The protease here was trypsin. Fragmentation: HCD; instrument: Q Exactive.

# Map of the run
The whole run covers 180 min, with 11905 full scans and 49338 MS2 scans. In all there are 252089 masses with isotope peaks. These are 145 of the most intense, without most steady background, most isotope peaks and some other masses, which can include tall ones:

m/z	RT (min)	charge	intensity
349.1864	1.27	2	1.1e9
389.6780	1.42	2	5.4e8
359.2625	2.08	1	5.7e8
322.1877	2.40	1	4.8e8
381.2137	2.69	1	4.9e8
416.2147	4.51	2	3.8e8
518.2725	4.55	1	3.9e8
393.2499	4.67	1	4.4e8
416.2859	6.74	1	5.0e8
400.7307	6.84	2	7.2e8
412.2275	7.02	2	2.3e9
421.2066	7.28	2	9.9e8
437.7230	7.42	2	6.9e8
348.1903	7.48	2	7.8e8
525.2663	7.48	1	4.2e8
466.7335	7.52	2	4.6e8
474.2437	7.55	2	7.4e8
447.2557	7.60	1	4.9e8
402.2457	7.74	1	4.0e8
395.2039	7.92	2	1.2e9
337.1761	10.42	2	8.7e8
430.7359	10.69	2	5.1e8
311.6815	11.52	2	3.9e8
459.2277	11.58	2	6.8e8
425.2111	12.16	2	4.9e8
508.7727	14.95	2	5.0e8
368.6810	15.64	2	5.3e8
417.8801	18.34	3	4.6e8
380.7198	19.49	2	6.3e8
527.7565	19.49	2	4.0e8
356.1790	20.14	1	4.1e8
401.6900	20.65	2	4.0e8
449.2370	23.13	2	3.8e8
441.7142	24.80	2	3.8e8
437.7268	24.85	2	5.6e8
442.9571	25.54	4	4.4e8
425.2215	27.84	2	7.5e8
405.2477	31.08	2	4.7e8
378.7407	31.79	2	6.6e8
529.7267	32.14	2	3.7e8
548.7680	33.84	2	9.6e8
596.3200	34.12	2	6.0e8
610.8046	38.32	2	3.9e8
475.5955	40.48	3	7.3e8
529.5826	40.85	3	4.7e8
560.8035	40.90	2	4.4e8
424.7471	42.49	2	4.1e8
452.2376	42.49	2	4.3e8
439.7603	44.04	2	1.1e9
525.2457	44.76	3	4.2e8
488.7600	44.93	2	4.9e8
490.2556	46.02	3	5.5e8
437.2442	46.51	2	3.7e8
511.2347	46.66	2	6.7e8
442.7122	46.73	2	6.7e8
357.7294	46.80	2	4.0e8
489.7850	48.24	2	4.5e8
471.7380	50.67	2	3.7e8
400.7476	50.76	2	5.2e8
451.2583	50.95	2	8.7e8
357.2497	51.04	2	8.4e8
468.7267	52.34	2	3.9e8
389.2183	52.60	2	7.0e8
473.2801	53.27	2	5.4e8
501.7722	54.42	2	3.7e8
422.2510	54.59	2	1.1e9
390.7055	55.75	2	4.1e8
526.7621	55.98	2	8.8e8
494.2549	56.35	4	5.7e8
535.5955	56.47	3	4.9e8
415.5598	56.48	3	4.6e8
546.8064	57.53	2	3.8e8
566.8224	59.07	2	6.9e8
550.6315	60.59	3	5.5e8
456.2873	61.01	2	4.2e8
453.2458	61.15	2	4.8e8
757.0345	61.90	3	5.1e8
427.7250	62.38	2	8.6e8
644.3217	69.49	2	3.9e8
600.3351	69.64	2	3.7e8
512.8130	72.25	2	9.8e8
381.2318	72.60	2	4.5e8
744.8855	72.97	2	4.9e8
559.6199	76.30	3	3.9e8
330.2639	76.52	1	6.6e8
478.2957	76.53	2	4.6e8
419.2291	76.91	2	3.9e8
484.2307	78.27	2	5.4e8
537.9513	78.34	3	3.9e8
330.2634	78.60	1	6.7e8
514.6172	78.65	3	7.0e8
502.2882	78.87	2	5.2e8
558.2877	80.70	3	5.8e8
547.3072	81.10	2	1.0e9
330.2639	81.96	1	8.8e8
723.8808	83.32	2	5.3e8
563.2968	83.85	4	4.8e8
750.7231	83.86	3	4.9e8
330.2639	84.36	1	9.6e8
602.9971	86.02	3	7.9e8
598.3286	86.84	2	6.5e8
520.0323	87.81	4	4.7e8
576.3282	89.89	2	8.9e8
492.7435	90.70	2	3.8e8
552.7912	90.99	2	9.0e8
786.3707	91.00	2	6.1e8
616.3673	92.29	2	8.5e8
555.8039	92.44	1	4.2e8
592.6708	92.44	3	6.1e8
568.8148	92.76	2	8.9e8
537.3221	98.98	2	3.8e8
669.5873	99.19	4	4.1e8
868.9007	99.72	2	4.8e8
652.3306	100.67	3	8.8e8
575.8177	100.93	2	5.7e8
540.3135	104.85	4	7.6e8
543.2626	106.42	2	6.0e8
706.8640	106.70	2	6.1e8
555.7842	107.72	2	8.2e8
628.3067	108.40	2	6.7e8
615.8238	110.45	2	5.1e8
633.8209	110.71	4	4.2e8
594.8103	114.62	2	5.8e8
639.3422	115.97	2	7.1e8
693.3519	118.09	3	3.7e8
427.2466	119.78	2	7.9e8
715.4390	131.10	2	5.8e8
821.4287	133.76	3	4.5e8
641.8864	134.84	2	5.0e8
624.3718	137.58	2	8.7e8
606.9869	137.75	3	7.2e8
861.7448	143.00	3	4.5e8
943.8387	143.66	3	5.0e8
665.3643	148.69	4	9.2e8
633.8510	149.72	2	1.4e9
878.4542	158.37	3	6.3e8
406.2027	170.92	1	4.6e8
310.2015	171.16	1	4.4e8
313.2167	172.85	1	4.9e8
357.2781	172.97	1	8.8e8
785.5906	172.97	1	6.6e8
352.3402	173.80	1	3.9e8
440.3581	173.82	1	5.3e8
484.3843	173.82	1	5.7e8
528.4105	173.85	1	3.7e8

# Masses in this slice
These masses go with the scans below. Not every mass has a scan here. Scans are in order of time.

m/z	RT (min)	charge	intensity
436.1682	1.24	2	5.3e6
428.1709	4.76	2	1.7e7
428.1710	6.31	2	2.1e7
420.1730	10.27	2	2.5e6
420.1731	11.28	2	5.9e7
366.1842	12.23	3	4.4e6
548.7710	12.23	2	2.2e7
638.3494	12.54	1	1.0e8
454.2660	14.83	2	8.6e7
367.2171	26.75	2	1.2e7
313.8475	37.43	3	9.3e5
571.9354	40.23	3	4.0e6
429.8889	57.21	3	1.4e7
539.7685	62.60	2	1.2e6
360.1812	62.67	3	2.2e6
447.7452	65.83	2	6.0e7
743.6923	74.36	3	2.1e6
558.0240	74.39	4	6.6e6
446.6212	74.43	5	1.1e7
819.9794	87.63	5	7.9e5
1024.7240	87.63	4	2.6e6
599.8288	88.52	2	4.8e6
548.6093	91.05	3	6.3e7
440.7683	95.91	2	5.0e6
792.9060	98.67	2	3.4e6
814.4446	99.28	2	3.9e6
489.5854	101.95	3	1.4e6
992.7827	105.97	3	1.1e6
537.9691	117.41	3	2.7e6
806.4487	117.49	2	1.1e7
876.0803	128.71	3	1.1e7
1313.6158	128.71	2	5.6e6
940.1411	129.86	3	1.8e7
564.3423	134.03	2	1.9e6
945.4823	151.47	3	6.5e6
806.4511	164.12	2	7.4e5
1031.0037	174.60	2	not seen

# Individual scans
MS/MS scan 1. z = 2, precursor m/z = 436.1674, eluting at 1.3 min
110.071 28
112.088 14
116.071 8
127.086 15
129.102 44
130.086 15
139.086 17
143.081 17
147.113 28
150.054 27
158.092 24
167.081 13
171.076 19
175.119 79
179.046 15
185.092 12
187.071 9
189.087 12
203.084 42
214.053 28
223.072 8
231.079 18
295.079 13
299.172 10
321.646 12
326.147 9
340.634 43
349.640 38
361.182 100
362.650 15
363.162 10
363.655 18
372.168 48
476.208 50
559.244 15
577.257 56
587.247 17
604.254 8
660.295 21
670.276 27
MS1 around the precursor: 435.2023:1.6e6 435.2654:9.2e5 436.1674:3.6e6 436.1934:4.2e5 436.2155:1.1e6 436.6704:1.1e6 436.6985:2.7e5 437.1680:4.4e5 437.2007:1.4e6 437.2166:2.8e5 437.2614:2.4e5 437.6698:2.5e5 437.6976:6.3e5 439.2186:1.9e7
Putative peptide: M(+15.99)M(+15.99)TDGER, 99%
Identified fragments:
112.088: Imm-R-NH3
158.092: y1-NH3
175.119: y1
231.079: b2-CH4SO
295.079: b2
361.182: y3
362.650: y6(2+)
476.208: y4
559.244: y5-H2O
577.257: y5
660.295: y6-CH4SO

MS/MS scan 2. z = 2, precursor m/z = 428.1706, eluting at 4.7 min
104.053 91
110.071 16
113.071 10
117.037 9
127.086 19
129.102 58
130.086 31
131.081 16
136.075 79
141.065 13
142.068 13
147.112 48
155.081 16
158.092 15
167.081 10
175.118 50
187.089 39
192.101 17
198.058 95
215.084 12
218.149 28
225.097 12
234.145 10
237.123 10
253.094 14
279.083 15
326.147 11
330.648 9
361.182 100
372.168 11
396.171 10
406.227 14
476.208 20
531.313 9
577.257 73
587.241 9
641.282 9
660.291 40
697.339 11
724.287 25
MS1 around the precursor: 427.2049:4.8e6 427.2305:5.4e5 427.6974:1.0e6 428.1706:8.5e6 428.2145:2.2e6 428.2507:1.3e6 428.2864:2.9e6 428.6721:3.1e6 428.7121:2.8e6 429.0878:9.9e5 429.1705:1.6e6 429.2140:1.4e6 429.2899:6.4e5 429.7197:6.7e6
Relative to scan 1, the neutral mass is about 15.99 Da lighter. Recurring here: scan 1's y1, y3, y4 and y5. Shifted by that mass: that scan's b2 to 279.083.
Putative peptide: MM(+15.99)TDGER, 90%; M(+15.99)MTDGER, 5%
The fragments leave the site open.
Identified fragments for the first candidate:
104.053: Imm-M
158.092: y1-NH3
175.118: y1
215.084: b2-CH4SO
279.083: b2
361.182: y3
396.171: p-CH4SO(2+)
476.208: y4
577.257: y5
660.291: y6-CH4SO
724.287: y6

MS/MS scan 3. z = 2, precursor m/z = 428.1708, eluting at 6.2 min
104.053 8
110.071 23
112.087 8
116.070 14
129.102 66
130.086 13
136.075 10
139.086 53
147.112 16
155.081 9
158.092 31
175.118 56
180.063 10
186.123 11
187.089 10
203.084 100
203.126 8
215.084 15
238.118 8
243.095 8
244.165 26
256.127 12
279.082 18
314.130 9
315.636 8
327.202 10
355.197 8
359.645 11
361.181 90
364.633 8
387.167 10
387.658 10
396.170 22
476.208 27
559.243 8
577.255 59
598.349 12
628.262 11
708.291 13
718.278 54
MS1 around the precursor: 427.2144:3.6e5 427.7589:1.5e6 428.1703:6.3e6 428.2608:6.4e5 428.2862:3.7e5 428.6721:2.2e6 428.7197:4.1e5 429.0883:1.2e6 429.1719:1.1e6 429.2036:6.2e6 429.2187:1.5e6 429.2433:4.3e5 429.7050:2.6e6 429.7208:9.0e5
The same precursor as scan 2, but 2 min later. A modification may sit on another residue here, which would move the fragments between the two sites. Recurring here: that scan's b2, y1, y3, y4 and y5.
Putative peptide: M(+15.99)MTDGER, 95%; MM(+15.99)TDGER, 5%
The fragments leave the site open.
Identified fragments for the first candidate:
104.053: Imm-M
112.087: Imm-R-NH3
158.092: y1-NH3
175.118: y1
215.084: b2-CH4SO
279.082: b2
361.181: y3
396.170: p-CH4SO(2+)
476.208: y4
559.243: y5-H2O
577.255: y5
708.291: y6

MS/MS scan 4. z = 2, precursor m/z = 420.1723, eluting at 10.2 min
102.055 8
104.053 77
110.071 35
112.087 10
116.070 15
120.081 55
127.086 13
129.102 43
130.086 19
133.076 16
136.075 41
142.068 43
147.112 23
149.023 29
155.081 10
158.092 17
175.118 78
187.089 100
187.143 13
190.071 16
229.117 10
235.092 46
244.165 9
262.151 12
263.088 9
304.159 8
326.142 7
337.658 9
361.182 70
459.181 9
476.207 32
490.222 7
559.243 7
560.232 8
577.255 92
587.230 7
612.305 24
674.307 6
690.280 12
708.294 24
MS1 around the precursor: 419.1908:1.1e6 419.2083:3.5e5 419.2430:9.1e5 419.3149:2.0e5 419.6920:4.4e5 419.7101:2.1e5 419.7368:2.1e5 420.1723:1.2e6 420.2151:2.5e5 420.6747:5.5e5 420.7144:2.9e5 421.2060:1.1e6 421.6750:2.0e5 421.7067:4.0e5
Against scan 2, the neutral mass is about 16.00 Da lighter. Shared peaks include scan 2's y1, y3, y4 and y5. Moved by the same mass: scan 2's b2 to 263.088, y6 to 708.294.
Putative peptide: MMTDGER, 99%
Identified fragments:
102.055: Imm-E
104.053: Imm-M
112.087: Imm-R-NH3
158.092: y1-NH3
175.118: y1
235.092: a2
263.088: b2
304.159: y2
361.182: y3
459.181: y4-NH3
476.207: y4
559.243: y5-H2O
560.232: y5-NH3
577.255: y5
690.280: y6-H2O
708.294: y6

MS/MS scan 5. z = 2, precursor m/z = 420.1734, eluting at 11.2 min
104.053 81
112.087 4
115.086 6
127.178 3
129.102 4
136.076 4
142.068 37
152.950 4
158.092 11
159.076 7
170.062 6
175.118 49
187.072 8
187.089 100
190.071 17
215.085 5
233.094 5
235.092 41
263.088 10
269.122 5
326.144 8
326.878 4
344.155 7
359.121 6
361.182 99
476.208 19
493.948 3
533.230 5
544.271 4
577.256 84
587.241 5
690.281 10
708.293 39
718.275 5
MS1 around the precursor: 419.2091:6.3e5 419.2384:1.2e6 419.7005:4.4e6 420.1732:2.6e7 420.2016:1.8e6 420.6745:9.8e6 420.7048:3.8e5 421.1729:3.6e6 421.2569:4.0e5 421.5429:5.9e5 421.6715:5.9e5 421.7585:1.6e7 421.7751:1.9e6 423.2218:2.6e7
Same precursor as scan 4. Recurring here: scan 4's b2, y1, y3, y4, y5 and y6.
Putative peptide: MMTDGER, 99%
Identified fragments:
104.053: Imm-M
112.087: Imm-R-NH3
158.092: y1-NH3
159.076: internal GE-CO
175.118: y1
187.072: internal GE
215.085: internal MT-H2O
233.094: internal MT
235.092: a2
263.088: b2
344.155: y3-NH3
361.182: y3
476.208: y4
577.256: y5
690.281: y6-H2O
708.293: y6

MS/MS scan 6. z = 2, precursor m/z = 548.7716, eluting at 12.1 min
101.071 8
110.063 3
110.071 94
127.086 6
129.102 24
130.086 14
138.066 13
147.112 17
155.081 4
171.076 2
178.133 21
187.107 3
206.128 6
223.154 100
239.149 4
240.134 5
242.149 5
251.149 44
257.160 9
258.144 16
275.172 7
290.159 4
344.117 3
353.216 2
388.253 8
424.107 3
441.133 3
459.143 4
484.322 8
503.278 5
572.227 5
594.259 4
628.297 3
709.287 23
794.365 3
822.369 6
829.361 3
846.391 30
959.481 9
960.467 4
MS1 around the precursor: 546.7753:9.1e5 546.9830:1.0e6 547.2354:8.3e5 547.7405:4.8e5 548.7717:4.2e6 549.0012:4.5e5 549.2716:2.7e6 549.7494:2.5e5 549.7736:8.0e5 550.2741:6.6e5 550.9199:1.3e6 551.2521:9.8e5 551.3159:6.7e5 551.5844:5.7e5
Putative peptide: HIGGNDDLQK, 99%
Identified fragments:
101.071: Imm-Q
110.071: Imm-H
129.102: y1-H2O
130.086: y1-NH3
147.112: y1
223.154: a2
242.149: internal LQ
251.149: b2
257.160: y2-H2O
258.144: y2-NH3
275.172: y2
290.159: b3-H2O
344.117: internal GGND
388.253: y3
503.278: y4
594.259: b6
709.287: b7
822.369: b8
829.361: y8-NH3
846.391: y8
959.481: y9

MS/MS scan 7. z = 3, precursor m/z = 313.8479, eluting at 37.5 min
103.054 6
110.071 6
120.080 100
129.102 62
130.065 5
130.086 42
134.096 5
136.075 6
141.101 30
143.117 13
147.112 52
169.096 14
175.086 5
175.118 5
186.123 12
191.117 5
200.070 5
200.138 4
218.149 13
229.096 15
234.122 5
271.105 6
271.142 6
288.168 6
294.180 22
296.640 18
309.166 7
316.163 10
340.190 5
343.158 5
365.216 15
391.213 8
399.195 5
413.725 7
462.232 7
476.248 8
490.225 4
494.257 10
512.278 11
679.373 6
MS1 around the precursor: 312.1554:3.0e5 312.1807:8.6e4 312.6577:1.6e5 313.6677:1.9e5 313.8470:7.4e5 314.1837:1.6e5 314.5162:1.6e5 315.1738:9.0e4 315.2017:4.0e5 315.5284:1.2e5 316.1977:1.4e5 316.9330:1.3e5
Putative peptide: LFK(+57.02)EFAK, 75%
Identified fragments:
120.080: Imm-F
129.102: y1-H2O
130.086: y1-NH3
147.112: y1
200.138: y2-H2O
218.149: y2
340.190: y5(2+)
365.216: y3
413.725: y6(2+)
462.232: internal FK(+57.02)E
476.248: y4-H2O
494.257: y4
679.373: y5

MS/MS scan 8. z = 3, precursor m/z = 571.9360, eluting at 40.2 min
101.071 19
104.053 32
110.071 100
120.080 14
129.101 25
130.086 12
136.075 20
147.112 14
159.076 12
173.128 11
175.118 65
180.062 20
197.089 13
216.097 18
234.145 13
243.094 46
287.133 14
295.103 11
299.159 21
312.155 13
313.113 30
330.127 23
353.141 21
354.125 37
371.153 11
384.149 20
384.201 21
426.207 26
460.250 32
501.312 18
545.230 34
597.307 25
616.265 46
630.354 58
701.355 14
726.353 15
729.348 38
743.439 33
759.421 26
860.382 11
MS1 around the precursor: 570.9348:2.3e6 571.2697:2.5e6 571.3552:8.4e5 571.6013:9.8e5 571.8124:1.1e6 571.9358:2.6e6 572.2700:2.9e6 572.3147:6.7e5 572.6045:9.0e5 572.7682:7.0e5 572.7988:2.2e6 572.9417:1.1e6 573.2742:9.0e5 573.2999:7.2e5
Putative peptide: RGTDDAIMQEHGIDR, 99%
Identified fragments:
101.071: Imm-Q
104.053: Imm-M
110.071: Imm-H
159.076: internal GT
175.118: y1
299.159: y5(2+)
460.250: y4
545.230: b5
597.307: y5
616.265: b6
701.355: a7
726.353: y6
729.348: b7
860.382: b8

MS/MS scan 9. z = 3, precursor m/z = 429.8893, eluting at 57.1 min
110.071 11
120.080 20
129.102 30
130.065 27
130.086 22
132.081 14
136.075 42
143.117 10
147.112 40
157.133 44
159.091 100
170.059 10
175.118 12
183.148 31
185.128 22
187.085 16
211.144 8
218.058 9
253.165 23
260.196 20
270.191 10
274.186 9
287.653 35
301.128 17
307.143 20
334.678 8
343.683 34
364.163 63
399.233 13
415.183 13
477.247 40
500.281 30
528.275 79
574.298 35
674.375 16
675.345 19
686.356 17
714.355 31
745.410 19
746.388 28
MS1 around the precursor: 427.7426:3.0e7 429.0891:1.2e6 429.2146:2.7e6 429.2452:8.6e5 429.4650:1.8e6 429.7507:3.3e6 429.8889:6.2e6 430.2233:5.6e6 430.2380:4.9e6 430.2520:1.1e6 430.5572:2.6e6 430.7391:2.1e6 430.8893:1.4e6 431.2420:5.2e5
Putative peptide: IREEWPIGC(+57.02)K, 99%
Identified fragments:
129.102: y1-H2O
130.086: y1-NH3
147.112: y1
159.091: Imm-W
183.148: internal PI-CO
211.144: internal PI
218.058: internal GC(+57.02)
253.165: b2-NH3
270.191: b2
287.653: y5(2+)
307.143: y2
364.163: y3
399.233: b3
477.247: y4
500.281: a4
528.275: b4
574.298: y5
686.356: a5
714.355: b5

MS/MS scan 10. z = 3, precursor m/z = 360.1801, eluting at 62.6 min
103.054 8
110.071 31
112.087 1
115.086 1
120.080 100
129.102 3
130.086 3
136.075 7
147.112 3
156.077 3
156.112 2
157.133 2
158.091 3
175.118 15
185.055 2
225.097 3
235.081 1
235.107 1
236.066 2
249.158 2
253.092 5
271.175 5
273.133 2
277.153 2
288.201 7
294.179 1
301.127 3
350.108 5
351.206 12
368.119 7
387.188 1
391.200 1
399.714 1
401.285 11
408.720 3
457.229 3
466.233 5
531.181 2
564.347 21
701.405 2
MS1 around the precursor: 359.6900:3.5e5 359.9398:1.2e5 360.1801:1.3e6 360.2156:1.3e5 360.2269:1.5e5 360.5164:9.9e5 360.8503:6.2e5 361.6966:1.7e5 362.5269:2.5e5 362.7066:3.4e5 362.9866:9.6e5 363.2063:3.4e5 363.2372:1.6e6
Putative peptide: FDDHYILR, 99%
Identified fragments:
110.071: Imm-H
112.087: Imm-R-NH3
120.080: Imm-F
136.075: Imm-Y
158.091: y1-NH3
175.118: y1
225.097: internal DH-CO
235.107: a2
249.158: internal YI-CO
253.092: internal DH
271.175: y2-NH3
273.133: internal HY-CO
277.153: internal YI
288.201: y2
301.127: internal HY
351.206: y5(2+)
368.119: internal DDH
399.714: y6-H2O(2+)
401.285: y3
408.720: y6(2+)
457.229: y7-H2O(2+)
466.233: y7(2+)
531.181: internal DDHY
564.347: y4
701.405: y5

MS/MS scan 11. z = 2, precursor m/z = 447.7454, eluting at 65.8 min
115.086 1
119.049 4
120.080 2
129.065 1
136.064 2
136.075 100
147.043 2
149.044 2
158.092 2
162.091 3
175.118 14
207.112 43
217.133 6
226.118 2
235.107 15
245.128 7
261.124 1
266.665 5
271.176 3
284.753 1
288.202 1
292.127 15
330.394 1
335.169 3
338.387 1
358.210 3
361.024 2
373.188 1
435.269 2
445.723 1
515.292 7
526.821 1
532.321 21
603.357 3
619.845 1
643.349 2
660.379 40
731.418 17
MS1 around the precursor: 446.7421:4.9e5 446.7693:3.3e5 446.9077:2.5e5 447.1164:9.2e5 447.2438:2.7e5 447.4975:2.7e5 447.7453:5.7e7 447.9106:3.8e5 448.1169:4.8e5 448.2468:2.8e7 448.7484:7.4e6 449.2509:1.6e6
Putative peptide: YAGAPFLR, 99%
Identified fragments:
120.080: Imm-F
129.065: internal AG
136.075: Imm-Y
158.092: y1-NH3
175.118: y1
207.112: a2
217.133: internal PF-CO
226.118: internal GAP
235.107: b2
245.128: internal PF
266.665: y4(2+)
271.176: y2-NH3
288.202: y2
292.127: b3
358.210: internal PFL
373.188: internal GAPF
435.269: y3
515.292: y4-NH3
532.321: y4
603.357: y5
643.349: y6-NH3
660.379: y6
731.418: y7

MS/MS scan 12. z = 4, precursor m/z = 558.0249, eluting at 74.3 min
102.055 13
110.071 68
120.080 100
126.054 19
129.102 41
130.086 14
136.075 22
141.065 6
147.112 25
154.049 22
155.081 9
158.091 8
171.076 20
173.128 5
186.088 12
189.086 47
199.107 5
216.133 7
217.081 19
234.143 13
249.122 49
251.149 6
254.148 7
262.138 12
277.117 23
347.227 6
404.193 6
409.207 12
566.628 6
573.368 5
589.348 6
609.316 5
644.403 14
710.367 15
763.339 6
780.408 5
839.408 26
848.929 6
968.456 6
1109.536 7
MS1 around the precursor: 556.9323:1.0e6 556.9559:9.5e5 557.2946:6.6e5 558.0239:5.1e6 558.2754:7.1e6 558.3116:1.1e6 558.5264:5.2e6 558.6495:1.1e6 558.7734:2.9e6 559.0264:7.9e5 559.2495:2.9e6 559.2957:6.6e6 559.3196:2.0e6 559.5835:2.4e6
Putative peptide: SENAMHTVHLGYYHELLSK, 90%
Identified fragments:
102.055: Imm-E
110.071: Imm-H
129.102: y1-H2O
130.086: y1-NH3
136.075: Imm-Y
147.112: y1
189.086: a2
216.133: y2-H2O
217.081: b2
234.143: y2
347.227: y3
589.348: y5
780.408: y13(2+)
848.929: y14(2+)

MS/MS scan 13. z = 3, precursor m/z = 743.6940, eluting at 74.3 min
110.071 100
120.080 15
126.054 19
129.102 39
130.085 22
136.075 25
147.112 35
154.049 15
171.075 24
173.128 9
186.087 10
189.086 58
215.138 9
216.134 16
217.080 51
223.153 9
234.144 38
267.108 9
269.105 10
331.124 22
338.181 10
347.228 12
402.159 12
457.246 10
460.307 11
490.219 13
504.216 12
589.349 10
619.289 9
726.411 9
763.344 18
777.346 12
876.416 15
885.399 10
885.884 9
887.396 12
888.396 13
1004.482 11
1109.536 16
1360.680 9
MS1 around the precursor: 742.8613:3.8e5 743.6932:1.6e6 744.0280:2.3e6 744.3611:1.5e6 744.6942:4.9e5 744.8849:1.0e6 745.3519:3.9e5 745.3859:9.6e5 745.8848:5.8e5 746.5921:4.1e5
Same neutral mass as scan 12, at another charge and at about the same time. Shared peaks include scan 12's b2, y1, y2, y3 and y5.
Putative peptide: SENAMHTVHLGYYHELLSK, 99%
Identified fragments:
110.071: Imm-H
129.102: y1-H2O
130.085: y1-NH3
136.075: Imm-Y
147.112: y1
186.087: internal NA
189.086: a2
216.134: y2-H2O
217.080: b2
234.144: y2
267.108: internal HE
269.105: internal MH
331.124: b3
338.181: internal HTV
347.228: y3
402.159: b4
460.307: y4
504.216: b9(2+)
589.349: y5
726.411: y6
885.399: b15(2+)
1109.536: y9

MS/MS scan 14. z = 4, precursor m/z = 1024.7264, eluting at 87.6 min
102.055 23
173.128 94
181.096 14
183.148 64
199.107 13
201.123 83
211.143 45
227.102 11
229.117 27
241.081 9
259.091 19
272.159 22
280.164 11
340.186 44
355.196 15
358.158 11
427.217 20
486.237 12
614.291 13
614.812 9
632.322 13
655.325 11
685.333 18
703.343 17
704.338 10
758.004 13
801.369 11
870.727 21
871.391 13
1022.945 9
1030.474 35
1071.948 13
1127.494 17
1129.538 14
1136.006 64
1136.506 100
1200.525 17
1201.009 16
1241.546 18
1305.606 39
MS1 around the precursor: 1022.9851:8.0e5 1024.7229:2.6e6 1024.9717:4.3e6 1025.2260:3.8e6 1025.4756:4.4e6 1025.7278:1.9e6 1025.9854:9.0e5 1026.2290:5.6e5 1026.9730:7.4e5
Putative peptide: TVATMQAPTVEVEEPIEPEANEEAAGTRDPEGDEEARK, 90%
Identified fragments:
102.055: Imm-E
173.128: a2
181.096: internal PT-H2O
183.148: internal PI-CO
199.107: internal PT
201.123: b2
211.143: internal PI
227.102: internal EP
229.117: internal VE
241.081: internal EE-H2O
259.091: internal EE
272.159: b3
340.186: internal EPI
355.196: b4-H2O
358.158: internal EVE
427.217: internal PTVE
486.237: b5-H2O
614.291: b6-H2O
632.322: y5
655.325: internal PTVEVE
685.333: b7-H2O
703.343: b7
801.369: y15(2+)
870.727: y24(3+)
1022.945: y19(2+)
1030.474: y9
1127.494: y10-H2O
1129.538: b11
1136.006: y21(2+)
1136.506: y21(2+) 13C
1200.525: y22(2+)
1305.606: y24(2+)

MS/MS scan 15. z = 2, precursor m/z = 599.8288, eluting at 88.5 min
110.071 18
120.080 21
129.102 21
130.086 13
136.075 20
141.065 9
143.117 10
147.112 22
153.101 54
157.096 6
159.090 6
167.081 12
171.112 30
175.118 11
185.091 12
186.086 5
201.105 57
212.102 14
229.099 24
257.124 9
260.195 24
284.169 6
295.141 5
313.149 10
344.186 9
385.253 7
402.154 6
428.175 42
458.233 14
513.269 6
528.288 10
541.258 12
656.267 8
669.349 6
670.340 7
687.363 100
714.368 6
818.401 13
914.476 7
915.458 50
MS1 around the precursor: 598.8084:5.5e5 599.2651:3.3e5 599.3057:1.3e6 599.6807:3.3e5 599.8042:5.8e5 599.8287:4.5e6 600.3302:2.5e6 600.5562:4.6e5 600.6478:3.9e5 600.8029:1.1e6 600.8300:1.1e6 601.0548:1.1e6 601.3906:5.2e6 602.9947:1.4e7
Putative peptide: IGIPMPNTDIK, 99%
Identified fragments:
129.102: y1-H2O
130.086: y1-NH3
143.117: a2
147.112: y1
153.101: b2-H2O
171.112: b2
201.105: internal PM-CO
212.102: internal PN
229.099: internal PM
260.195: y2
295.141: internal PNT-H2O
313.149: internal PNT
344.186: y6(2+)
428.175: internal PNTD
458.233: y8(2+)
541.258: internal PNTDI
656.267: internal PMPNTD
669.349: y6-H2O
670.340: y6-NH3
687.363: y6
818.401: y7
915.458: y8

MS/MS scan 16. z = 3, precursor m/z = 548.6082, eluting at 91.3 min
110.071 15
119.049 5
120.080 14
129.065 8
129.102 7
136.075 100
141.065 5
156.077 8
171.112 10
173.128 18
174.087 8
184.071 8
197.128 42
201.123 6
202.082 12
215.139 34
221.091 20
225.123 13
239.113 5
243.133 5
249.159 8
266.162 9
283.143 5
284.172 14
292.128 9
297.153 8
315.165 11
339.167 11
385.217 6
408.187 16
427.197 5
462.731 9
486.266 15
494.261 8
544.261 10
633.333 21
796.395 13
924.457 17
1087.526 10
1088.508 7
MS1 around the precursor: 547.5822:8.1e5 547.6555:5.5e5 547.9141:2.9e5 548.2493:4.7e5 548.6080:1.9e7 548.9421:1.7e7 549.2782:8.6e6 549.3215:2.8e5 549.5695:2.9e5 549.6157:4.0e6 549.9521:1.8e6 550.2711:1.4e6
Putative peptide: no confident match

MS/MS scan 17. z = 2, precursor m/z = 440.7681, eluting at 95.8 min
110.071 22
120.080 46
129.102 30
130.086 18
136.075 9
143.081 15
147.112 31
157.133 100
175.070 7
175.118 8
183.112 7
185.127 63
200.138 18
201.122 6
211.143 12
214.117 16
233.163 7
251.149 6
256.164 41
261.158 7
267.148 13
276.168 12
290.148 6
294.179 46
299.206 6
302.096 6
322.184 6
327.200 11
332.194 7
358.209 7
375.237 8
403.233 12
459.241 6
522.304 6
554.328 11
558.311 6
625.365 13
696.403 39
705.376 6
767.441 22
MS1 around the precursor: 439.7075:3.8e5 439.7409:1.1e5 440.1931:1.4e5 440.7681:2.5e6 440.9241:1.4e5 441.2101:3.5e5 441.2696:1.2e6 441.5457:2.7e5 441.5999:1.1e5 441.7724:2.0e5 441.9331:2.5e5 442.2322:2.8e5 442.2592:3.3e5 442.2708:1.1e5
Putative peptide: no confident match

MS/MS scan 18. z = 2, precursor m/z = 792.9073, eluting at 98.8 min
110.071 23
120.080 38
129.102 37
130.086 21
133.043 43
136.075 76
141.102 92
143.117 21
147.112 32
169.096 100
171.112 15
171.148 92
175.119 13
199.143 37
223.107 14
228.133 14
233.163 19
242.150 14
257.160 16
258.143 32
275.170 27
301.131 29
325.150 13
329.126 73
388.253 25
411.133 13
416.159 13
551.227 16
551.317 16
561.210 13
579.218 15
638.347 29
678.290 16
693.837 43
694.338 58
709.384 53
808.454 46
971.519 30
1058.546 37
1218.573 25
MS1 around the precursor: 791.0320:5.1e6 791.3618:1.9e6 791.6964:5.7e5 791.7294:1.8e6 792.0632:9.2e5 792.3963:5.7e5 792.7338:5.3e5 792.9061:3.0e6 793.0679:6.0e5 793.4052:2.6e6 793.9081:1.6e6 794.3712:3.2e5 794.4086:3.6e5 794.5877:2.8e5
Putative peptide: VVPAC(+57.02)SYVASYLQK, 99%
Identified fragments:
129.102: y1-H2O
130.086: y1-NH3
133.043: Imm-C(cam)
136.075: Imm-Y
141.102: internal PA-CO
143.117: internal VA-CO
147.112: y1
169.096: internal PA
171.112: internal VA
171.148: a2
199.143: b2
242.150: internal LQ
257.160: y2-H2O
258.143: y2-NH3
275.170: y2
329.126: internal PAC(+57.02)
388.253: y3
411.133: internal C(+57.02)SY
416.159: internal PAC(+57.02)S
551.317: y4
579.218: internal PAC(+57.02)SY
638.347: y5
678.290: internal PAC(+57.02)SYV
693.837: y12(2+)
694.338: y12(2+) 13C
709.384: y6
808.454: y7
971.519: y8
1058.546: y9
1218.573: y10

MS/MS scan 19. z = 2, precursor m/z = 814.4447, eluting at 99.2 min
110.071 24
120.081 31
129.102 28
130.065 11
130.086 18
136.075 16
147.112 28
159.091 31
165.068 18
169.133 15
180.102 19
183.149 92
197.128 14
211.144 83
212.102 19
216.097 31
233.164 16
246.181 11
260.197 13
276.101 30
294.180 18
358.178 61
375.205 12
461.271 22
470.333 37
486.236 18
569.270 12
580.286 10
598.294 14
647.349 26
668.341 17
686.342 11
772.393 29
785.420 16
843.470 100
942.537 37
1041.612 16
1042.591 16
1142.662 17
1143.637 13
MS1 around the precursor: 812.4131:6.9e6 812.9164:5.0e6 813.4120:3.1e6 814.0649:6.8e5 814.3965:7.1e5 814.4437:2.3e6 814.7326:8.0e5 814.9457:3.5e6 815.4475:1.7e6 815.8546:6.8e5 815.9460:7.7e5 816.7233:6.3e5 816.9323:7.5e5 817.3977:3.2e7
Putative peptide: PLM(+15.99)QTVVPVWGSAVK, 99%
Identified fragments:
129.102: y1-H2O
130.086: y1-NH3
147.112: y1
159.091: Imm-W
169.133: internal VP-CO
183.149: a2
197.128: internal VP
211.144: b2
216.097: internal GSA
246.181: y2
276.101: internal M(+15.99)Q
294.180: b3-CH4SO
358.178: b3
461.271: y5
486.236: b4
569.270: b5-H2O
598.294: internal PVWGSA
647.349: y6
668.341: b6-H2O
785.420: b7
843.470: y8
942.537: y9
1041.612: y10
1142.662: y11

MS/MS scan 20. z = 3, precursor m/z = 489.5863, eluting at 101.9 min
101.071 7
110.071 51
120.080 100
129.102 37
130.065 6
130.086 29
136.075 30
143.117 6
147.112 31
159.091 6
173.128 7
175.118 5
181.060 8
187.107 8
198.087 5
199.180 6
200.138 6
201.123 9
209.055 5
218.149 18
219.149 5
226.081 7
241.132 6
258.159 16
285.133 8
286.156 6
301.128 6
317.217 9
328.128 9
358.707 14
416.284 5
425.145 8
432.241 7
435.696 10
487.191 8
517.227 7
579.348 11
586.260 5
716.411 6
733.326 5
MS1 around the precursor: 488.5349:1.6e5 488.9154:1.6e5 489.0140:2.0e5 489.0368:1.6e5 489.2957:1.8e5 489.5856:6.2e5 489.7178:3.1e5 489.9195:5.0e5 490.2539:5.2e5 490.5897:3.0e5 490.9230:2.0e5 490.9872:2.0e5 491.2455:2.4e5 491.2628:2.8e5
Putative peptide: QNFDVFHYVVAK, 99%
Identified fragments:
101.071: a1
110.071: Imm-H
120.080: Imm-F
129.102: y1-H2O
130.086: y1-NH3
136.075: Imm-Y
147.112: y1
200.138: y2-H2O
201.123: y2-NH3
218.149: y2
226.081: b2-NH3
285.133: internal FH
301.128: internal HY
317.217: y3
358.707: y6(2+)
416.284: y4
432.241: y7(2+)
435.696: b7-H2O(2+)
487.191: b4-H2O
517.227: b8-H2O(2+)
579.348: y5
586.260: b5-H2O
716.411: y6
733.326: b6-H2O

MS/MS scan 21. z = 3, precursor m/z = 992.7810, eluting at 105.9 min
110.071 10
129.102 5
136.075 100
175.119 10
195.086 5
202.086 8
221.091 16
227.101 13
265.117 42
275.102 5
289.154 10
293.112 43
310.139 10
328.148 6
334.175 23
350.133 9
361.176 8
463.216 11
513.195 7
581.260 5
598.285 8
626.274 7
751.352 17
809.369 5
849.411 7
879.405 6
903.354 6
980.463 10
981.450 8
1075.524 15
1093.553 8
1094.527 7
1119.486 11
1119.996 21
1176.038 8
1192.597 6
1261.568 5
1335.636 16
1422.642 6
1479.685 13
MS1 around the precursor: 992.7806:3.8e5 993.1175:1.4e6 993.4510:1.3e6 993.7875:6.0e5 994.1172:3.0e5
Putative peptide: YEYGLLGGSAYDAHGSPYPEATQTLC(+57.02)R, 90%
Identified fragments:
110.071: Imm-H
136.075: Imm-Y
175.119: y1
195.086: internal HG
221.091: internal YG
227.101: internal PE
265.117: a2
275.102: b2-H2O
293.112: b2
334.175: internal YGL
350.133: internal EYG
463.216: internal EYGL
513.195: b4
598.285: a5
626.274: b5
849.411: y7
1075.524: y9
1119.486: y21(2+)
1119.996: y21(2+) 13C
1176.038: y22(2+)
1335.636: y11
1422.642: y12
1479.685: y13

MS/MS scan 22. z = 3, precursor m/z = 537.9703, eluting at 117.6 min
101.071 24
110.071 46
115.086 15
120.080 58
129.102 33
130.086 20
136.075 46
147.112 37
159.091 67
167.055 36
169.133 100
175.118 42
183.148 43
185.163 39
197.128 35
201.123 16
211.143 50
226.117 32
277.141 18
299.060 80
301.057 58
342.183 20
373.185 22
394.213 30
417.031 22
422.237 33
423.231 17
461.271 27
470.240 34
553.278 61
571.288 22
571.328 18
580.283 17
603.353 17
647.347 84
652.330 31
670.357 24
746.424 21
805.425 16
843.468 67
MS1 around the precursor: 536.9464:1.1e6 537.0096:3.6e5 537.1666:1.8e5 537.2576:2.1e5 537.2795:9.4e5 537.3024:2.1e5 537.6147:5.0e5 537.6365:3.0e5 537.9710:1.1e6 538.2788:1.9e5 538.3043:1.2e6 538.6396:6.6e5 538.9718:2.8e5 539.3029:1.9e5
Relative to scan 19, this peptide measures about 15.99 Da lighter. Shared peaks include scan 19's b2, y1, y5, y6 and y8. Moved by the same mass: that scan's b3 to 342.183, b4 to 470.240.
Putative peptide: PLMQTVVPVWGSAVK, 99%
Identified fragments:
101.071: Imm-Q
129.102: y1-H2O
130.086: y1-NH3
147.112: y1
159.091: Imm-W
169.133: internal VP-CO
183.148: a2
197.128: internal VP
201.123: internal TV
211.143: b2
342.183: b3
422.237: y8(2+)
461.271: y5
470.240: b4
553.278: b5-H2O
571.288: b5
647.347: y6
670.357: b6
843.468: y8

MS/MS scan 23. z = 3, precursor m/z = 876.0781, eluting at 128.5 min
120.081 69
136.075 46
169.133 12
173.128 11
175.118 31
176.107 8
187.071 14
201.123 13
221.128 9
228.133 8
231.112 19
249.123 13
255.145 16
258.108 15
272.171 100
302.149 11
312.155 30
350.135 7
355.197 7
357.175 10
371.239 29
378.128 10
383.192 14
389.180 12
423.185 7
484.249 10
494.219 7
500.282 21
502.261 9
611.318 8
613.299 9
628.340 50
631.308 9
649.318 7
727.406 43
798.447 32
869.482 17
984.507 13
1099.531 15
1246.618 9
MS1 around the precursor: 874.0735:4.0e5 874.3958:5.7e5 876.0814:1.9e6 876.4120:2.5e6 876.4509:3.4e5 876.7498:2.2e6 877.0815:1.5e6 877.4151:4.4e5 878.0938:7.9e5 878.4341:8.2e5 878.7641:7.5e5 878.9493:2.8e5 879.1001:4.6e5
Putative peptide: FTASIEPVDAYGEFDDAAVQEVPR, 99%
Identified fragments:
120.081: Imm-F
136.075: Imm-Y
173.128: internal SI-CO
175.118: y1
187.071: internal DA
201.123: internal SI
221.128: a2
228.133: internal VQ
231.112: b2-H2O
249.123: b2
255.145: y2-NH3
258.108: internal QE
272.171: y2
302.149: b3-H2O
312.155: internal PVD
350.135: internal DAY
357.175: internal VQE
371.239: y3
378.128: internal FDD
383.192: internal PVDA
389.180: b4-H2O
484.249: y9-NH3(2+)
500.282: y4
502.261: b5-H2O
611.318: y5-NH3
628.340: y5
631.308: b6-H2O
649.318: b6
727.406: y6
798.447: y7
869.482: y8
984.507: y9
1099.531: y10

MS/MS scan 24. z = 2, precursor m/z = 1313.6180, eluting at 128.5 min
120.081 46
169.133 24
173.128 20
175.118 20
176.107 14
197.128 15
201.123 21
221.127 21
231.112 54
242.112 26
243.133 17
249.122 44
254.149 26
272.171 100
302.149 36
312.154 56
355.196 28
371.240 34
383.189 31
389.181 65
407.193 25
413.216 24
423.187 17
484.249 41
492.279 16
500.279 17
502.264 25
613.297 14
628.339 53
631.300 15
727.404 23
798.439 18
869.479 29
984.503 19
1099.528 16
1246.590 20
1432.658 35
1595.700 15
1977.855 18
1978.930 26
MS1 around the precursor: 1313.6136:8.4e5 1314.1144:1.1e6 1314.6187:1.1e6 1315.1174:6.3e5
Same neutral mass as scan 23, in a different charge state and at about the same time. Shared peaks include that scan's y3, y4, y5, y6, y7, y8, y9 and y10.
Putative peptide: FTASIEPVDAYGEFDDAAVQEVPR, 99%
Identified fragments:
120.081: Imm-F
169.133: internal PV-CO
173.128: internal SI-CO
175.118: y1
197.128: internal PV
201.123: internal SI
221.127: a2
231.112: b2-H2O
243.133: internal IE
249.122: b2
272.171: y2
302.149: b3-H2O
312.154: internal PVD
371.240: y3
383.189: internal PVDA
389.181: b4-H2O
407.193: b4
500.279: y4
502.264: b5-H2O
628.339: y5
631.300: b6-H2O
727.404: y6
798.439: y7
869.479: y8
984.503: y9
1099.528: y10
1246.590: y11
1432.658: y13
1595.700: y14

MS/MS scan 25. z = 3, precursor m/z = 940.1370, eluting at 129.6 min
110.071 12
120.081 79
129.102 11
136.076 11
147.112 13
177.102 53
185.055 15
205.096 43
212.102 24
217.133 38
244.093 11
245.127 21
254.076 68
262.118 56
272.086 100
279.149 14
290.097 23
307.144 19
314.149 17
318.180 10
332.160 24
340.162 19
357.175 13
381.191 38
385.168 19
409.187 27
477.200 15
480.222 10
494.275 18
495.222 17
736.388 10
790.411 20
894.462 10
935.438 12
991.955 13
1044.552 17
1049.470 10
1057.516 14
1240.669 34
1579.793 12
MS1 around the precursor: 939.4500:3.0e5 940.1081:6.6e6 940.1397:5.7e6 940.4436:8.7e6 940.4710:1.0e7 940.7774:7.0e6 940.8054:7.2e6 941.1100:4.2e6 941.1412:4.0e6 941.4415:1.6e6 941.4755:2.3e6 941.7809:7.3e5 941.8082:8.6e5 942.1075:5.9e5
Putative peptide: DSSIPFSYIAGTPNQPVGYAHDLQLK, 60%
Identified fragments:
110.071: Imm-H
120.081: Imm-F
129.102: y1-H2O
136.076: Imm-Y
147.112: y1
185.055: b2-H2O
272.086: b3-H2O
290.097: b3
314.149: internal PFS-H2O
332.160: internal PFS
340.162: internal PNQ
357.175: internal DLQ
385.168: b4-H2O
494.275: y8(2+)
495.222: internal PFSY
736.388: y6-NH3
790.411: y14(2+)
1044.552: y9
1240.669: y11
1579.793: y14

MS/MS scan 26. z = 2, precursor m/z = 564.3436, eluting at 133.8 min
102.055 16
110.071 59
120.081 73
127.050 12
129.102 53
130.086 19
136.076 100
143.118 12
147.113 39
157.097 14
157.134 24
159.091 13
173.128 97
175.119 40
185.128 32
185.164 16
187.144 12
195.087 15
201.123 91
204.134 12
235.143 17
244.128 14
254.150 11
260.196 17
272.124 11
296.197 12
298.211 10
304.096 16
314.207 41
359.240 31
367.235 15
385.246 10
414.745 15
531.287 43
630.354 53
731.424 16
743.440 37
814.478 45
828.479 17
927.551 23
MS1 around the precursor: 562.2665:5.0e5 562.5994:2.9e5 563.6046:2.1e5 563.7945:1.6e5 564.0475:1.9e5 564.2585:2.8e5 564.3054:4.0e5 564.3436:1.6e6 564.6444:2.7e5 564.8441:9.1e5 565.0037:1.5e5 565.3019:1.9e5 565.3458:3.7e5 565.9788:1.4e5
Putative peptide: SLLALVGDIAR, 99%
Identified fragments:
129.102: internal VG-CO
157.097: internal VG
157.134: internal LA-CO
173.128: a2
175.119: y1
185.128: internal LA
201.123: b2
272.124: internal VGD
296.197: b3-H2O
298.211: internal LLA
314.207: b3
359.240: y3
367.235: b4-H2O
385.246: b4
531.287: y5
630.354: y6
743.440: y7
814.478: y8

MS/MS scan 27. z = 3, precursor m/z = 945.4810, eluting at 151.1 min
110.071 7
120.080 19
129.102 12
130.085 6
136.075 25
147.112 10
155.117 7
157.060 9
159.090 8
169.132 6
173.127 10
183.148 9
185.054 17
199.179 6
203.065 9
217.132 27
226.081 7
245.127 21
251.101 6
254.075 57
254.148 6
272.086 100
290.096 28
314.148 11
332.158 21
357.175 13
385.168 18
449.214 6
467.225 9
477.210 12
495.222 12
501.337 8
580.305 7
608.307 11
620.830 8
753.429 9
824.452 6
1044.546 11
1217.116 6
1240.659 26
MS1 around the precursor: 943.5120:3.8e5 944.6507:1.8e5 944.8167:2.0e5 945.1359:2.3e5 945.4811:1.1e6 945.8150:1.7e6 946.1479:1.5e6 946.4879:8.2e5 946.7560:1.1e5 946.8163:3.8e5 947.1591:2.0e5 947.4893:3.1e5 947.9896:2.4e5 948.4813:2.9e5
Putative peptide: DSSIP(+15.99)FSYIAGTPNQPVGYAHDLQLK, 20%; DSSIPFSYIAGTP(+15.99)NQPVGYAHDLQLK, 20%
The fragments leave the site open.
Identified fragments for the first candidate:
110.071: Imm-H
120.080: Imm-F
129.102: y1-H2O
130.085: y1-NH3
136.075: Imm-Y
147.112: y1
185.054: b2-H2O
203.065: b2
251.101: internal SY
254.148: internal PVG
272.086: b3-H2O
290.096: b3
357.175: internal DLQ
385.168: b4-H2O
501.337: y4
620.830: y11(2+)
753.429: y6
824.452: y7
1044.546: y9
1240.659: y11

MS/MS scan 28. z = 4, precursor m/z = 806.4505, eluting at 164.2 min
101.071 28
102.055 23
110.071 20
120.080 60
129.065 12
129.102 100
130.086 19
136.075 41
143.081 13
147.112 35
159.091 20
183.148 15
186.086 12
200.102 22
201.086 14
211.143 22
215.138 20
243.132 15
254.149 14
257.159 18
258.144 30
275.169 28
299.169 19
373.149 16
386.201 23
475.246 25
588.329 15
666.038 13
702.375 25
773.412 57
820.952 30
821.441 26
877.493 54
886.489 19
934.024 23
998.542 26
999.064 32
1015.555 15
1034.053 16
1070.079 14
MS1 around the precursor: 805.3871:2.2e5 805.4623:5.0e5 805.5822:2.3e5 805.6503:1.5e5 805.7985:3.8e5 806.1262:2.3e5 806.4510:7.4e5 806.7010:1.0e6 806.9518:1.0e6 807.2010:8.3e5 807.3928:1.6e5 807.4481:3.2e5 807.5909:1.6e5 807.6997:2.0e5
Putative peptide: ATKPLIISGSSLYHTAIIEAAAQIANIAEQK, 90%
Identified fragments:
101.071: Imm-Q
102.055: Imm-E
110.071: Imm-H
129.102: y1-H2O
130.086: y1-NH3
136.075: Imm-Y
143.081: internal AA
147.112: y1
183.148: internal PL-CO
186.086: internal AN
200.102: internal AQ
201.086: internal EA
211.143: internal PL
215.138: internal IE-CO
243.132: internal IE
257.159: y2-H2O
258.144: y2-NH3
275.169: y2
299.169: internal IAN
386.201: y3-H2O
475.246: y4
588.329: y5
666.038: b19(3+)
702.375: y6
773.412: y7
820.952: b16(2+)
877.493: b17(2+)
886.489: y8
934.024: b18(2+)
998.542: b19(2+)
1034.053: b20(2+)

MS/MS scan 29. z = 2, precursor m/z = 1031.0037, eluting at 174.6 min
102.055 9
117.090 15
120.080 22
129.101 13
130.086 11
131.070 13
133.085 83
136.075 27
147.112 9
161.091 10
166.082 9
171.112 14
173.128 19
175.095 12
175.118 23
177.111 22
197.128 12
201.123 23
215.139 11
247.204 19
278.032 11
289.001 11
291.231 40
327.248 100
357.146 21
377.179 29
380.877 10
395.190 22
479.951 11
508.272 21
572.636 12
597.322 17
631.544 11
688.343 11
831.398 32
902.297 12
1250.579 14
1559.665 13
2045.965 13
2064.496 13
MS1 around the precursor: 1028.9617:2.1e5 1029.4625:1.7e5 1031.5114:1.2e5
Putative peptide: unidentified

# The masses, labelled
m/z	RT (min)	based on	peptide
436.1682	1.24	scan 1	M(+15.99)M(+15.99)TDGER
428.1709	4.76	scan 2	MM(+15.99)TDGER (site uncertain)
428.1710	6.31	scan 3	M(+15.99)MTDGER (site uncertain)
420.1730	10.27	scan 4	MMTDGER
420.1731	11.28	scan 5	MMTDGER
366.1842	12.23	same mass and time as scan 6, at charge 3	HIGGNDDLQK
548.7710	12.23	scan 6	HIGGNDDLQK
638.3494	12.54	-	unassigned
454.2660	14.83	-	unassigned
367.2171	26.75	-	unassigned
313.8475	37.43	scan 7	LFK(+57.02)EFAK (uncertain)
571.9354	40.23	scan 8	RGTDDAIMQEHGIDR
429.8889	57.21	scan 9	IREEWPIGC(+57.02)K
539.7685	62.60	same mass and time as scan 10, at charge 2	FDDHYILR
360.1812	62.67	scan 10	FDDHYILR
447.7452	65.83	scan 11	YAGAPFLR
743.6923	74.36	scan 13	SENAMHTVHLGYYHELLSK
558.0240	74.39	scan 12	SENAMHTVHLGYYHELLSK
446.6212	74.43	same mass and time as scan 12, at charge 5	SENAMHTVHLGYYHELLSK
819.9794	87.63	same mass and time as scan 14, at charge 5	TVATMQAPTVEVEEPIEPEANEEAAGTRDPEGDEEARK
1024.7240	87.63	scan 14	TVATMQAPTVEVEEPIEPEANEEAAGTRDPEGDEEARK
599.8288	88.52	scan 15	IGIPMPNTDIK
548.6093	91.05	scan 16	unassigned
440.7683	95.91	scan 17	unassigned
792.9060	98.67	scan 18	VVPAC(+57.02)SYVASYLQK
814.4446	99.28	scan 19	PLM(+15.99)QTVVPVWGSAVK
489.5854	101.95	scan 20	QNFDVFHYVVAK
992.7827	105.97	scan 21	YEYGLLGGSAYDAHGSPYPEATQTLC(+57.02)R
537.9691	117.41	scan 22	PLMQTVVPVWGSAVK
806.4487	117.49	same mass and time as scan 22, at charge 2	PLMQTVVPVWGSAVK
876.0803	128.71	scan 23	FTASIEPVDAYGEFDDAAVQEVPR
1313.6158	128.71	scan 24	FTASIEPVDAYGEFDDAAVQEVPR
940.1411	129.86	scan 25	DSSIPFSYIAGTPNQPVGYAHDLQLK (uncertain)
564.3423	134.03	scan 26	SLLALVGDIAR
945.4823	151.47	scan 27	DSSIP(+15.99)FSYIAGTPNQPVGYAHDLQLK (only a guess)
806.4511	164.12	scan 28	ATKPLIISGSSLYHTAIIEAAAQIANIAEQK
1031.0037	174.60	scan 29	unassigned